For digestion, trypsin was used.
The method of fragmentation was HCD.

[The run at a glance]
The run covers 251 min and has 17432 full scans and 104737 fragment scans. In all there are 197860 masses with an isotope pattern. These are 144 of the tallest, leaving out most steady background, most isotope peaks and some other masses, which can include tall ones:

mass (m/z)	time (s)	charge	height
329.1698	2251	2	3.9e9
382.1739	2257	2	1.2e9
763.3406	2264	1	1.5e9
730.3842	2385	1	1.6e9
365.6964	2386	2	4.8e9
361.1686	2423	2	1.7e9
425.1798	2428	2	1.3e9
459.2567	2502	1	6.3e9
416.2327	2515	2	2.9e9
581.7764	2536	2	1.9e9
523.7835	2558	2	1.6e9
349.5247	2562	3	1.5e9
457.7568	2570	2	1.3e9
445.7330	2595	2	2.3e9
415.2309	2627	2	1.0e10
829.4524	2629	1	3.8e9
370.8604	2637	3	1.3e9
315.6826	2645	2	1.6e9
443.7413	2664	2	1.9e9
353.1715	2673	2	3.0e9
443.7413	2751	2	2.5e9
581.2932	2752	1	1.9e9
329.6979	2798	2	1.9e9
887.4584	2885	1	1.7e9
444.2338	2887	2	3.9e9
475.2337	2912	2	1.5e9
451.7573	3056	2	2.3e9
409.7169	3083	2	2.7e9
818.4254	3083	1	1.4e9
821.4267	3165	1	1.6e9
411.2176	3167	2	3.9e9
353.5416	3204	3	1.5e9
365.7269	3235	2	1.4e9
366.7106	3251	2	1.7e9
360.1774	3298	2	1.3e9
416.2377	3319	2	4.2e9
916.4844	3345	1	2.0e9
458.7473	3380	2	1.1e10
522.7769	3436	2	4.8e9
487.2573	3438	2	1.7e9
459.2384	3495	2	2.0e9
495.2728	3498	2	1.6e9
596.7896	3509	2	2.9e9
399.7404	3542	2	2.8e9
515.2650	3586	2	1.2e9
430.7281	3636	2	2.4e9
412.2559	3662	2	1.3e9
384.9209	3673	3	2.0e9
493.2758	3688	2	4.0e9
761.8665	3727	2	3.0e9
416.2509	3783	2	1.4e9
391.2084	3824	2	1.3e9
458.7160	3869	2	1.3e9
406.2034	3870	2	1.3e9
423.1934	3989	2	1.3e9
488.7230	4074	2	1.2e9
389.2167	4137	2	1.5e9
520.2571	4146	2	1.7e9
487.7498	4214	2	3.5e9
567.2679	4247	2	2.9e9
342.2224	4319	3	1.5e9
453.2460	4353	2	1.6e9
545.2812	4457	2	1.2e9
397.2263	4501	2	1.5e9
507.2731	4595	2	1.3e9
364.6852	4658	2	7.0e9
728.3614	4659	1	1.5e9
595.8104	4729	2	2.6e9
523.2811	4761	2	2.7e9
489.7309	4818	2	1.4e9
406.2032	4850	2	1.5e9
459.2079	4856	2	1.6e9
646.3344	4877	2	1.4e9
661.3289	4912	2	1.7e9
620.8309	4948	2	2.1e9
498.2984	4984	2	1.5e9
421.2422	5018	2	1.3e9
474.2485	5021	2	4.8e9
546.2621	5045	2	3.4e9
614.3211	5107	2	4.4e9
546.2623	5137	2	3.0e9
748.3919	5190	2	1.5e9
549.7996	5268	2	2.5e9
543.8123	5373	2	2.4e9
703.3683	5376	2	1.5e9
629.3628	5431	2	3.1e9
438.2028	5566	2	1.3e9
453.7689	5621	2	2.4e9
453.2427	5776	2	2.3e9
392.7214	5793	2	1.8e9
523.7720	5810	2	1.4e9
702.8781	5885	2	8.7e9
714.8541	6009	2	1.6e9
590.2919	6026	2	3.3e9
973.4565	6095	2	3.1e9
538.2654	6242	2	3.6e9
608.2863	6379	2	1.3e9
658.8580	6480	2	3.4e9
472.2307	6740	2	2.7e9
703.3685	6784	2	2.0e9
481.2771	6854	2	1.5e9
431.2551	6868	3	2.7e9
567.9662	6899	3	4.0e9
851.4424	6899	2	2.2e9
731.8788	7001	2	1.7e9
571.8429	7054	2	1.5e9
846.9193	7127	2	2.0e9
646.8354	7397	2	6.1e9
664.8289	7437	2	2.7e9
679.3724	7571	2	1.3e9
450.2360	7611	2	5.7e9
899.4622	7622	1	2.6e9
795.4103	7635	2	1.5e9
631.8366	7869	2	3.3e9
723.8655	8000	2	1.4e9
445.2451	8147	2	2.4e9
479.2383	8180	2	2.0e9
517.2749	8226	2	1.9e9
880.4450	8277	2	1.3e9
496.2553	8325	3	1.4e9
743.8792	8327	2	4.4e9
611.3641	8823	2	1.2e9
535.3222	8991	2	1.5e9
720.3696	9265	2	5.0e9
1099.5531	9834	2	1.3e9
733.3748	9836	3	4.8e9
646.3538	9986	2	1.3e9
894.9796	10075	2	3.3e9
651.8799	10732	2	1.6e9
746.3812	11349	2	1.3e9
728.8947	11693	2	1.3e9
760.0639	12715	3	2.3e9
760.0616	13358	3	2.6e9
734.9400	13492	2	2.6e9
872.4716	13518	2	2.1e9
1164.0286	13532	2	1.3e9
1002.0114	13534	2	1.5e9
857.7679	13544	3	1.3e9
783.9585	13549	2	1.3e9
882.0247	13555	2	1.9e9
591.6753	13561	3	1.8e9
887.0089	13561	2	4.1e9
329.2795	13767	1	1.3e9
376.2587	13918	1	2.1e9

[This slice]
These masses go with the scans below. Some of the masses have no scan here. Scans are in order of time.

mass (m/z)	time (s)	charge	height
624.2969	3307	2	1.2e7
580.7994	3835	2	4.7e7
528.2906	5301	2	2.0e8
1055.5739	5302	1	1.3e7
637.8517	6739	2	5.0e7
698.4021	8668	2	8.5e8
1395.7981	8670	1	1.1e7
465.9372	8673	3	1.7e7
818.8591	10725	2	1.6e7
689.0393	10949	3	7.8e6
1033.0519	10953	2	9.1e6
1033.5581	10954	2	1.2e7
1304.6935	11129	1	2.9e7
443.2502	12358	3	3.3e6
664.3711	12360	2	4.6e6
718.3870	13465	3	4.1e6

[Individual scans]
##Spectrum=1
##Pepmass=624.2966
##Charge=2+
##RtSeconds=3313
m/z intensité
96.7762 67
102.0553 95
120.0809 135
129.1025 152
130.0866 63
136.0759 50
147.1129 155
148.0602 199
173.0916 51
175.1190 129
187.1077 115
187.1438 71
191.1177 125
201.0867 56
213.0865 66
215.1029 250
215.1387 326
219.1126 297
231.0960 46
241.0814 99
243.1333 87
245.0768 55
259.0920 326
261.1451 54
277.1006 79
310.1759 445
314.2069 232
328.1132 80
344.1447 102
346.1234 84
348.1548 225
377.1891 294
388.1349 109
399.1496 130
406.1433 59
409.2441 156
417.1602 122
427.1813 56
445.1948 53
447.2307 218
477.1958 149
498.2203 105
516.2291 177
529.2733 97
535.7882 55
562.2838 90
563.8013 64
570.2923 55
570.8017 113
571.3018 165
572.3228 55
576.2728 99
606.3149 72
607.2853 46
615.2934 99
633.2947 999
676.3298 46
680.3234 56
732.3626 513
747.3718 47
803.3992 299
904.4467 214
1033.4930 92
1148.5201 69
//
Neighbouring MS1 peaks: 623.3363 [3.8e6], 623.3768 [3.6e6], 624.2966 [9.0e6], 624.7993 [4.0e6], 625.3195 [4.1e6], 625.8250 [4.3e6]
Shortlist:
* VDETAVGEGGSAR 99%
Fragment assignments: 102.0553 -> imm(E) | 175.1190 -> y1 | 187.1077 -> a2 | 215.1029 -> b2 | 328.1132 -> int(DET-H2O) | 344.1447 -> b3 | 346.1234 -> int(DET) | 417.1602 -> int(DETA) | 427.1813 -> b4-H2O | 445.1948 -> b4 | 447.2307 -> y5 | 498.2203 -> b5-H2O | 516.2291 -> b5 | 576.2728 -> y6 | 615.2934 -> b6 | 633.2947 -> y7 | 732.3626 -> y8 | 803.3992 -> y9 | 904.4467 -> y10 | 1033.4930 -> y11 | 1148.5201 -> y12

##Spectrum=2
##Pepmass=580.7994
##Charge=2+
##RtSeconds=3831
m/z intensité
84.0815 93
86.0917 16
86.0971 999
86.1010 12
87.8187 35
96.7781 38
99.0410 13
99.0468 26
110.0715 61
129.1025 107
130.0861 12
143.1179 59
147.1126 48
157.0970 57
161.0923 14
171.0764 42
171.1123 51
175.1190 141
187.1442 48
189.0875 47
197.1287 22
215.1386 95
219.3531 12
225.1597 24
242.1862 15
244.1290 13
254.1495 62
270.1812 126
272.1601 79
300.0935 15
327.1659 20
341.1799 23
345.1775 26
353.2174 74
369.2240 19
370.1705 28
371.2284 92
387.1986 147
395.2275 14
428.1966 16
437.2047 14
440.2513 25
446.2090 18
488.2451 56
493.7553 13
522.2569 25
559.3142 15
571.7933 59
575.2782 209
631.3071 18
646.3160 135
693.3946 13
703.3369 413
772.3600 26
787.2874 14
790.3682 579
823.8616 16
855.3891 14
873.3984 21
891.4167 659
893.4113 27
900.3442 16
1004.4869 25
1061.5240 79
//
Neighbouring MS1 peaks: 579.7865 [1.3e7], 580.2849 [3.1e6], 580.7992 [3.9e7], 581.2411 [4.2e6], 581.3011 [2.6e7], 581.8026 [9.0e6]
Shortlist:
* VGITSGASTPDR 99%
Fragment assignments: 86.0971 -> imm(L/I) | 129.1025 -> a2 | 143.1179 -> int(GI-CO) | 157.0970 -> b2 | 161.0923 -> int(TS-CO) | 171.0764 -> int(TS-H2O) | 171.1123 -> int(GI) | 175.1190 -> y1 | 187.1442 -> int(IT-CO) | 189.0875 -> int(TS) | 197.1287 -> int(IT-H2O) | 215.1386 -> int(IT) | 242.1862 -> a3 | 254.1495 -> int(GIT-H2O) | 270.1812 -> b3 | 272.1601 -> int(GIT) | 353.2174 -> b4-H2O | 370.1705 -> y3-NH3 | 371.2284 -> b4 | 387.1986 -> y3 | 437.2047 -> y9-H2O^2 | 440.2513 -> b5-H2O | 446.2090 -> y9^2 | 488.2451 -> y4 | 522.2569 -> y11-H2O^2 | 571.7933 -> p-H2O^2 | 575.2782 -> y5 | 646.3160 -> y6 | 703.3369 -> y7 | 772.3600 -> y8-H2O | 790.3682 -> y8 | 873.3984 -> y9-H2O | 891.4167 -> y9 | 1061.5240 -> y11

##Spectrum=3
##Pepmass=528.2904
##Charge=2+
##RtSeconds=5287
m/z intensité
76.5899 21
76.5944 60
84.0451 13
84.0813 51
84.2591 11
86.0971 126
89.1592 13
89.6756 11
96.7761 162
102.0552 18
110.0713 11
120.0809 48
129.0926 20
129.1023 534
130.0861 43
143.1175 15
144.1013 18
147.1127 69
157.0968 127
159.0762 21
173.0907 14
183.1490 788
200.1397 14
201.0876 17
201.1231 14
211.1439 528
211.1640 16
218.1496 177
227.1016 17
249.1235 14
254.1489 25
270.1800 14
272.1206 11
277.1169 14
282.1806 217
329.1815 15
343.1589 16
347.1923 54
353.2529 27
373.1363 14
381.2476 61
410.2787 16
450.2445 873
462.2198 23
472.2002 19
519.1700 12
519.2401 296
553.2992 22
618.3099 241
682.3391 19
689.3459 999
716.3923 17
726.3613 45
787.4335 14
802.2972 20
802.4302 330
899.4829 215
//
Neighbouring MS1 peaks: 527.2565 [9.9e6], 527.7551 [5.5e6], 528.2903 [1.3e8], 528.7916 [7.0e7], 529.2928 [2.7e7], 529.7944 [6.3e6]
Shortlist:
* GVPLAVGDEAK 99%
Fragment assignments: 84.0451 -> imm(E-H2O) | 84.0813 -> imm(K-NH3) | 86.0971 -> imm(L/I) | 102.0552 -> imm(E) | 129.1023 -> a2 | 130.0861 -> y1-NH3 | 147.1127 -> y1 | 157.0968 -> b2 | 173.0907 -> int(EA-CO) | 183.1490 -> int(PL-CO) | 200.1397 -> y2-H2O | 201.0876 -> int(EA) | 201.1231 -> y2-NH3 | 211.1439 -> int(PL) | 218.1496 -> y2 | 254.1489 -> b3 | 272.1206 -> int(VGD) | 282.1806 -> int(PLA) | 329.1815 -> y3-H2O | 343.1589 -> int(AVGD) | 347.1923 -> y3 | 373.1363 -> int(GDEA) | 381.2476 -> int(VPLA) | 450.2445 -> y9^2 | 462.2198 -> y4 | 519.2401 -> y5 | 553.2992 -> int(PLAVGD) | 618.3099 -> y6 | 689.3459 -> y7 | 802.4302 -> y8 | 899.4829 -> y9

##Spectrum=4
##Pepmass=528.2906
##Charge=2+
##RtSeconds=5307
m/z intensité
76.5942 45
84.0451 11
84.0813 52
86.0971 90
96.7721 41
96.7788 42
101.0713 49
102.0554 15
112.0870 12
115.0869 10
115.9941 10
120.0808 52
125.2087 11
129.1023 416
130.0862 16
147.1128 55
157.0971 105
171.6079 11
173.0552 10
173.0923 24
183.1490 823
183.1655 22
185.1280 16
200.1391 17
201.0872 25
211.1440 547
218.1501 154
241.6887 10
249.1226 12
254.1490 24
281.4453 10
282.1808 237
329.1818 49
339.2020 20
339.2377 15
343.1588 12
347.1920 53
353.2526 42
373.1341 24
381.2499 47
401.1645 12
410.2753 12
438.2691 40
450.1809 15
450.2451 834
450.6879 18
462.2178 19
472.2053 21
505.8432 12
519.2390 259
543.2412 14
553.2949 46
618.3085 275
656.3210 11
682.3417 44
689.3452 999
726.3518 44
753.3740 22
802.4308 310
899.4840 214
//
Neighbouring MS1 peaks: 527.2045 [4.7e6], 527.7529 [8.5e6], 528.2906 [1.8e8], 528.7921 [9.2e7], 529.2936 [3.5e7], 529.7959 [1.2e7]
The same precursor as scan 3 and at about the same time. The peaks in common include that scan's y3, y4, y5, y6, y7, y8, y9 and y9^2.
Shortlist:
* GVPLAVGDEAK 99%
Fragment assignments: 84.0451 -> imm(E-H2O) | 84.0813 -> imm(K-NH3) | 86.0971 -> imm(L/I) | 102.0554 -> imm(E) | 129.1023 -> a2 | 130.0862 -> y1-NH3 | 147.1128 -> y1 | 157.0971 -> b2 | 173.0552 -> int(GD) | 173.0923 -> int(EA-CO) | 183.1490 -> int(PL-CO) | 185.1280 -> int(LA) | 200.1391 -> y2-H2O | 201.0872 -> int(EA) | 211.1440 -> int(PL) | 218.1501 -> y2 | 254.1490 -> b3 | 282.1808 -> int(PLA) | 329.1818 -> y3-H2O | 343.1588 -> int(AVGD) | 347.1920 -> y3 | 373.1341 -> int(GDEA) | 381.2499 -> int(VPLA) | 401.1645 -> int(VGDE) | 410.2753 -> a5 | 438.2691 -> b5 | 450.2451 -> y9^2 | 462.2178 -> y4 | 519.2390 -> y5 | 553.2949 -> int(PLAVGD) | 618.3085 -> y6 | 689.3452 -> y7 | 802.4308 -> y8 | 899.4840 -> y9

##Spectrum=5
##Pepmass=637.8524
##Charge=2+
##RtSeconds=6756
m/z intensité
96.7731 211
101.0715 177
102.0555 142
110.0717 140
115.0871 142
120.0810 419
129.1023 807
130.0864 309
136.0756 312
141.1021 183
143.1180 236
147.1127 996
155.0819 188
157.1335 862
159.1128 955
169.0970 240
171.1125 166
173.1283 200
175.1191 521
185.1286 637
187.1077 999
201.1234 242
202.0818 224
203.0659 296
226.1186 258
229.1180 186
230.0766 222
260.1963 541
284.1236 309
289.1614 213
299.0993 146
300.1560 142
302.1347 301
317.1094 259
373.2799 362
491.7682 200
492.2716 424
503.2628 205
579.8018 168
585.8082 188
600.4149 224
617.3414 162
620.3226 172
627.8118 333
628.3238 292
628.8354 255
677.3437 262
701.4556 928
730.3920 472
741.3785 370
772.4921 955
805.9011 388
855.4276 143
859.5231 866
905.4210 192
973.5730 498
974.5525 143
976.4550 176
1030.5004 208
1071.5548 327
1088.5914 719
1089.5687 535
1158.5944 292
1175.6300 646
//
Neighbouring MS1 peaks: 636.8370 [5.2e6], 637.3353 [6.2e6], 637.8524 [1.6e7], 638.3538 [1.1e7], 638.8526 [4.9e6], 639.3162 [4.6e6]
Shortlist:
* VSDNSATNLLIK 99%
Fragment assignments: 129.1023 -> y1-H2O | 130.0864 -> y1-NH3 | 147.1127 -> y1 | 159.1128 -> a2 | 169.0970 -> b2-H2O | 187.1077 -> b2 | 202.0818 -> int(NS) | 203.0659 -> int(SD) | 230.0766 -> int(DN) | 260.1963 -> y2 | 284.1236 -> b3-H2O | 299.0993 -> int(SDN-H2O) | 302.1347 -> b3 | 317.1094 -> int(SDN) | 373.2799 -> y3 | 579.8018 -> y11-NH3^2 | 600.4149 -> y5 | 701.4556 -> y6 | 772.4921 -> y7 | 859.5231 -> y8 | 973.5730 -> y9 | 1071.5548 -> y10-NH3 | 1088.5914 -> y10 | 1158.5944 -> y11-NH3 | 1175.6300 -> y11

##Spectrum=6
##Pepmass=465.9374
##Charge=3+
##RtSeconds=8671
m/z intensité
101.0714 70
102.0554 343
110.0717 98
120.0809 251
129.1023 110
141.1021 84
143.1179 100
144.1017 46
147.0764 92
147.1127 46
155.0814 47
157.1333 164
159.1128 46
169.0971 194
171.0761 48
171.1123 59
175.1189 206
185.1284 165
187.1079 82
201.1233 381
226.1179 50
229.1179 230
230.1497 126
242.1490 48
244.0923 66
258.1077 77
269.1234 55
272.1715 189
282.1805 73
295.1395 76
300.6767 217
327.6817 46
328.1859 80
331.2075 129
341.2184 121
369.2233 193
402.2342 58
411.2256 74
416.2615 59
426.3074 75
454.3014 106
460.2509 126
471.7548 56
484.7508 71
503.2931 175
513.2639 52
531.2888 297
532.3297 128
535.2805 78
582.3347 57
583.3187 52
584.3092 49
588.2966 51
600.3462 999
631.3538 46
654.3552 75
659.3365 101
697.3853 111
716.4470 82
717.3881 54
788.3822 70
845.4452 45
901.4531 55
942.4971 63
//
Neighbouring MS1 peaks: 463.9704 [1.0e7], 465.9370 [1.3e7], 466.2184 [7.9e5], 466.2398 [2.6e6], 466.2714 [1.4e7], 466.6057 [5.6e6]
Shortlist:
* LAVGINEVPSGLAR 99%
Fragment assignments: 102.0554 -> imm(E) | 157.1333 -> a2 | 175.1189 -> y1 | 185.1284 -> b2 | 242.1490 -> int(GLA) | 300.6767 -> y6^2 | 341.2184 -> b4 | 416.2615 -> y4 | 426.3074 -> a5 | 454.3014 -> b5 | 471.7548 -> y9^2 | 503.2931 -> y5 | 582.3347 -> y6-H2O | 583.3187 -> y6-NH3 | 600.3462 -> y6 | 697.3853 -> b7 | 942.4971 -> y9

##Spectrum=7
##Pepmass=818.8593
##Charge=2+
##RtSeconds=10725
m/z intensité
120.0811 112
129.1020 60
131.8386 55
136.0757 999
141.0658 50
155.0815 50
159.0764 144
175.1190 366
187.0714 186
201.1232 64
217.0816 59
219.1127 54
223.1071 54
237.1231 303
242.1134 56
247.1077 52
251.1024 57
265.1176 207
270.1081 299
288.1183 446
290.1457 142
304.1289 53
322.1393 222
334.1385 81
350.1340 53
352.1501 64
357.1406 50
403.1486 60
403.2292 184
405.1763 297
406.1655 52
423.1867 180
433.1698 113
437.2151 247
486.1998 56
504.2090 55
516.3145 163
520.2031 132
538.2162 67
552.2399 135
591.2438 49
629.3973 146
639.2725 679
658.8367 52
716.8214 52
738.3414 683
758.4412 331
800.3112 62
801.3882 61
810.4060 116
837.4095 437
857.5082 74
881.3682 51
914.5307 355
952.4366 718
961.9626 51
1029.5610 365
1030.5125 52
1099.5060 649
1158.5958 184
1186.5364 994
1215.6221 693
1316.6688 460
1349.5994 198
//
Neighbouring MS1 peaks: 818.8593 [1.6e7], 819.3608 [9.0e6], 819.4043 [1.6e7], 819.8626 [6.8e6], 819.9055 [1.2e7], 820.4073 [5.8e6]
Shortlist:
* ADTYSFDVVSDFDR 99%
Fragment assignments: 120.0811 -> imm(F) | 136.0757 -> imm(Y) | 159.0764 -> a2 | 175.1190 -> y1 | 187.0714 -> b2 | 217.0816 -> int(DT) | 223.1071 -> int(YS-CO) | 237.1231 -> int(TY-CO) | 247.1077 -> int(TY-H2O) | 251.1024 -> int(YS) | 265.1176 -> int(TY) | 270.1081 -> b3-H2O | 288.1183 -> b3 | 290.1457 -> y2 | 334.1385 -> int(TYS-H2O) | 350.1340 -> int(SFD) | 352.1501 -> int(TYS) | 433.1698 -> b4-H2O | 437.2151 -> y3 | 520.2031 -> b5-H2O | 538.2162 -> b5 | 552.2399 -> y4 | 639.2725 -> y5 | 716.8214 -> y12-H2O^2 | 738.3414 -> y6 | 800.3112 -> b7 | 837.4095 -> y7 | 881.3682 -> b8-H2O | 952.4366 -> y8 | 1099.5060 -> y9 | 1186.5364 -> y10 | 1349.5994 -> y11

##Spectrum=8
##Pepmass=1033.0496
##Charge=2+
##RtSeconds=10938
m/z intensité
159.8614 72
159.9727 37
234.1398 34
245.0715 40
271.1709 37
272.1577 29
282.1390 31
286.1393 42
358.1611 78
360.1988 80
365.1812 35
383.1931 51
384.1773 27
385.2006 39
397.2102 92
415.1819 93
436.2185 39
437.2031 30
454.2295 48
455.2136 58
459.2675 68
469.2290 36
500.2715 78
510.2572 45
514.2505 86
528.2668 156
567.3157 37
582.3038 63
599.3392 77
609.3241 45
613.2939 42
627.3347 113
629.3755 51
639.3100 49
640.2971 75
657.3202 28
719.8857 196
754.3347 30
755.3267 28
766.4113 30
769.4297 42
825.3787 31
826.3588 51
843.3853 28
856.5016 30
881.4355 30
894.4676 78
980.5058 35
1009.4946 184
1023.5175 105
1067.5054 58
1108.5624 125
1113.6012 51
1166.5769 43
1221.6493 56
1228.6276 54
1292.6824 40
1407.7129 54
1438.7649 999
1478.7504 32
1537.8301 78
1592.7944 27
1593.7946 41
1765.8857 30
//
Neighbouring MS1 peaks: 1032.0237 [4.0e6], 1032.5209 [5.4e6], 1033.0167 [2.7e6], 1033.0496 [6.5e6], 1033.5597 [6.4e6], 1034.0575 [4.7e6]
Shortlist:
* GLDELVPLDQEQVAVVGAGR 99%
Fragment assignments: 286.1393 -> b3 | 358.1611 -> int(LDE) | 360.1988 -> y4 | 415.1819 -> b4 | 454.2295 -> int(PLDQ) | 459.2675 -> y5 | 500.2715 -> a5 | 510.2572 -> b5-H2O | 528.2668 -> b5 | 599.3392 -> a6 | 609.3241 -> b6-H2O | 627.3347 -> b6 | 629.3755 -> y7 | 719.8857 -> y14^2 | 856.5016 -> y9 | 1113.6012 -> y11 | 1228.6276 -> y12 | 1438.7649 -> y14 | 1537.8301 -> y15

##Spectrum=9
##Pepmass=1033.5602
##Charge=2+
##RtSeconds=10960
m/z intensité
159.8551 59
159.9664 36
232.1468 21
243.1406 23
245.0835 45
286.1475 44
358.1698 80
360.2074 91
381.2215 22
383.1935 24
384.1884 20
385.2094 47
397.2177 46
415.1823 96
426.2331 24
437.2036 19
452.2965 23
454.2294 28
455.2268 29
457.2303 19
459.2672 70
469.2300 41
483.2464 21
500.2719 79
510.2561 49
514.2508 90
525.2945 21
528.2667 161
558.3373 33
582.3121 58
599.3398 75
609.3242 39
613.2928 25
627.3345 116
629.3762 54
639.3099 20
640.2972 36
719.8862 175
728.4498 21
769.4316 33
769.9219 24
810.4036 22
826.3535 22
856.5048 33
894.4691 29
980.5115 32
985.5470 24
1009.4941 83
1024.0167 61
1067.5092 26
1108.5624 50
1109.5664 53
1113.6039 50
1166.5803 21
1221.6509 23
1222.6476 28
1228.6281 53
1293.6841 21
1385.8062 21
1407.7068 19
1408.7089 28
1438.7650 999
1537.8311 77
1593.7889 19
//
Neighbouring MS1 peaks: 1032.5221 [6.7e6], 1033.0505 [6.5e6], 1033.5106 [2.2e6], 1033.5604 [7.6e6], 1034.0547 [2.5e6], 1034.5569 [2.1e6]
Shortlist:
* GLDELVPLDQEQVAVVGAGR with an M+1 precursor 90%
Fragment assignments: 360.2074 -> y4 | 415.1823 -> b4 | 454.2294 -> int(PLDQ) | 457.2303 -> int(DELV) | 459.2672 -> y5 | 500.2719 -> a5 | 510.2561 -> b5-H2O | 528.2667 -> b5 | 558.3373 -> y6 | 599.3398 -> a6 | 609.3242 -> b6-H2O | 627.3345 -> b6 | 629.3762 -> y7 | 719.8862 -> y14^2 | 728.4498 -> y8 | 769.4316 -> y15^2 | 769.9219 -> y15^2 iso1 | 856.5048 -> y9 | 985.5470 -> y10 | 1113.6039 -> y11 | 1228.6281 -> y12 | 1438.7650 -> y14 | 1537.8311 -> y15

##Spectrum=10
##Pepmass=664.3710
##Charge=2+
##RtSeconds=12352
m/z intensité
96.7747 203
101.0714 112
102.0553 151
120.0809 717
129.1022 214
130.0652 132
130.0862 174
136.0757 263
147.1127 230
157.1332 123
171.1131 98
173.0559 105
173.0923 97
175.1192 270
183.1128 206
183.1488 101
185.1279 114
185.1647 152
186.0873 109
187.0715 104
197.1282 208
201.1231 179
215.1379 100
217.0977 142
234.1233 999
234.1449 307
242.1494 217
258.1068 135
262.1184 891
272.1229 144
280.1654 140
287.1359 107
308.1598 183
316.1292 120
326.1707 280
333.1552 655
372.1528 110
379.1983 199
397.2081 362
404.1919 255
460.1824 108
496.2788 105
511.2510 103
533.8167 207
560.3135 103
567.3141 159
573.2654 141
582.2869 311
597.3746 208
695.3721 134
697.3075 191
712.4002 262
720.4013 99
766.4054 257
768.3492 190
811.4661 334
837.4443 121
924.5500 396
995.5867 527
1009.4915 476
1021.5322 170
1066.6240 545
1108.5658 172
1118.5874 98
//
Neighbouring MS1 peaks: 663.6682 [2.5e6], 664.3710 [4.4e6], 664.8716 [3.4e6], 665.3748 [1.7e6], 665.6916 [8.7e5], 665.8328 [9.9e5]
Shortlist:
* NFAALVDHLLSK 99%
Fragment assignments: 120.0809 -> imm(F) | 129.1022 -> y1-H2O | 130.0862 -> y1-NH3 | 147.1127 -> y1 | 157.1332 -> int(AL-CO) | 183.1128 -> int(LS-H2O) | 185.1279 -> int(AL) | 201.1231 -> int(LS) | 234.1233 -> a2 | 234.1449 -> y2 | 262.1184 -> b2 | 316.1292 -> b3-NH3 | 333.1552 -> b3 | 404.1919 -> b4 | 533.8167 -> y10^2 | 597.3746 -> y5 | 695.3721 -> y6-NH3 | 712.4002 -> y6 | 811.4661 -> y7 | 924.5500 -> y8 | 995.5867 -> y9 | 1066.6240 -> y10

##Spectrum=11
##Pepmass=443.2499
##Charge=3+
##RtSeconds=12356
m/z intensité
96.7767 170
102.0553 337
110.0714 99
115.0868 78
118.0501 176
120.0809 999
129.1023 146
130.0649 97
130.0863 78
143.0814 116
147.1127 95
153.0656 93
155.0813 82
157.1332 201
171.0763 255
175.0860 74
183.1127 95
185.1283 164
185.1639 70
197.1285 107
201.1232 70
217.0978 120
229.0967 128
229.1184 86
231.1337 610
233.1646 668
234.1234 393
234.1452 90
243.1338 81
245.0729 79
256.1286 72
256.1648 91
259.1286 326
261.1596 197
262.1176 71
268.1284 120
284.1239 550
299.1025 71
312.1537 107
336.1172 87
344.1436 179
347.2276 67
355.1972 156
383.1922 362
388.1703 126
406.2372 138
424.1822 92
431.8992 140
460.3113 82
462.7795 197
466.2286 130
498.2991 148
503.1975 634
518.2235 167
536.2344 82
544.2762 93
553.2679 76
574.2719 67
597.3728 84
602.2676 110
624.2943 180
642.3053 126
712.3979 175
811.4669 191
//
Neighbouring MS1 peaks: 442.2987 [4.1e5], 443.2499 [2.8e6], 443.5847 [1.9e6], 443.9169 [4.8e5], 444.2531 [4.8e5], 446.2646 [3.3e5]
The same neutral mass as scan 10, at another charge and at about the same time. Shared peaks include scan 10's b2, y1, y2, y5, y6 and y7.
Shortlist:
* NFAALVDHLLSK 99%
Fragment assignments: 110.0714 -> imm(H) | 120.0809 -> imm(F) | 129.1023 -> y1-H2O | 130.0863 -> y1-NH3 | 147.1127 -> y1 | 234.1234 -> a2 | 234.1452 -> y2 | 256.1648 -> int(AAL) | 262.1176 -> b2 | 347.2276 -> y3 | 406.2372 -> y7^2 | 460.3113 -> y4 | 462.7795 -> y8^2 | 498.2991 -> y9^2 | 597.3728 -> y5 | 712.3979 -> y6 | 811.4669 -> y7

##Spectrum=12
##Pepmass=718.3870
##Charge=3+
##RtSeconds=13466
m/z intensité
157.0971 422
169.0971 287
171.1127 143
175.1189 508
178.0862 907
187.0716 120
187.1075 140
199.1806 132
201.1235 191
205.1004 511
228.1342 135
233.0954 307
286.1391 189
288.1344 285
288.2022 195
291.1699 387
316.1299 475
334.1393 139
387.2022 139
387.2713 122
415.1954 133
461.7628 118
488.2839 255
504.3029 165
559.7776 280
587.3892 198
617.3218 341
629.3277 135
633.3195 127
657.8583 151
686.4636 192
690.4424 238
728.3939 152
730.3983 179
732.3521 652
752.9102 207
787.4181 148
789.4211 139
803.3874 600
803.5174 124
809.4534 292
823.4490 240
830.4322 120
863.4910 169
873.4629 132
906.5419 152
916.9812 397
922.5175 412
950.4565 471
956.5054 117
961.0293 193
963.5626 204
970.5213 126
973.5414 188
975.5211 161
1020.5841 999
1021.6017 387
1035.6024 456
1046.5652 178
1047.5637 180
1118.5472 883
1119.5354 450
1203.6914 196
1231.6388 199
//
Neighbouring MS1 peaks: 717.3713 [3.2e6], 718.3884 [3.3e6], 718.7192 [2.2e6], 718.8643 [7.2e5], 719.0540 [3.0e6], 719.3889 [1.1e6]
Shortlist:
* TMLNLLHVLPAFADEAELR 99%
Fragment assignments: 175.1189 -> y1 | 205.1004 -> a2 | 233.0954 -> b2 | 288.2022 -> y2 | 334.1393 -> int(FAD) | 387.2022 -> int(PAFA) | 461.7628 -> b8^2 | 488.2839 -> y4 | 559.7776 -> y10^2 | 617.3218 -> y5 | 732.3521 -> y6 | 803.3874 -> y7 | 823.4490 -> b7 | 922.5175 -> b8 | 950.4565 -> y8 | 961.0293 -> y17^2 | 1035.6024 -> b9 | 1118.5472 -> y10 | 1119.5354 -> y10 iso1 | 1203.6914 -> b11 | 1231.6388 -> y11

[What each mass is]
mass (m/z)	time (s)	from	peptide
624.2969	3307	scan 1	VDETAVGEGGSAR
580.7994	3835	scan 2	VGITSGASTPDR
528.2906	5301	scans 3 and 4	GVPLAVGDEAK
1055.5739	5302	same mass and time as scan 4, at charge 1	GVPLAVGDEAK
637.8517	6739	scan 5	VSDNSATNLLIK
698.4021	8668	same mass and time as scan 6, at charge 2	LAVGINEVPSGLAR
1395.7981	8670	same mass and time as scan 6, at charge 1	LAVGINEVPSGLAR
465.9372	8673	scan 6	LAVGINEVPSGLAR
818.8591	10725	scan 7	ADTYSFDVVSDFDR
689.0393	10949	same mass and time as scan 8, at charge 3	GLDELVPLDQEQVAVVGAGR
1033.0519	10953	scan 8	GLDELVPLDQEQVAVVGAGR
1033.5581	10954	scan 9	GLDELVPLDQEQVAVVGAGR with an M+1 precursor
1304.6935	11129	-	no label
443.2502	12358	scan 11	NFAALVDHLLSK
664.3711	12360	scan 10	NFAALVDHLLSK
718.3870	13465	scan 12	TMLNLLHVLPAFADEAELR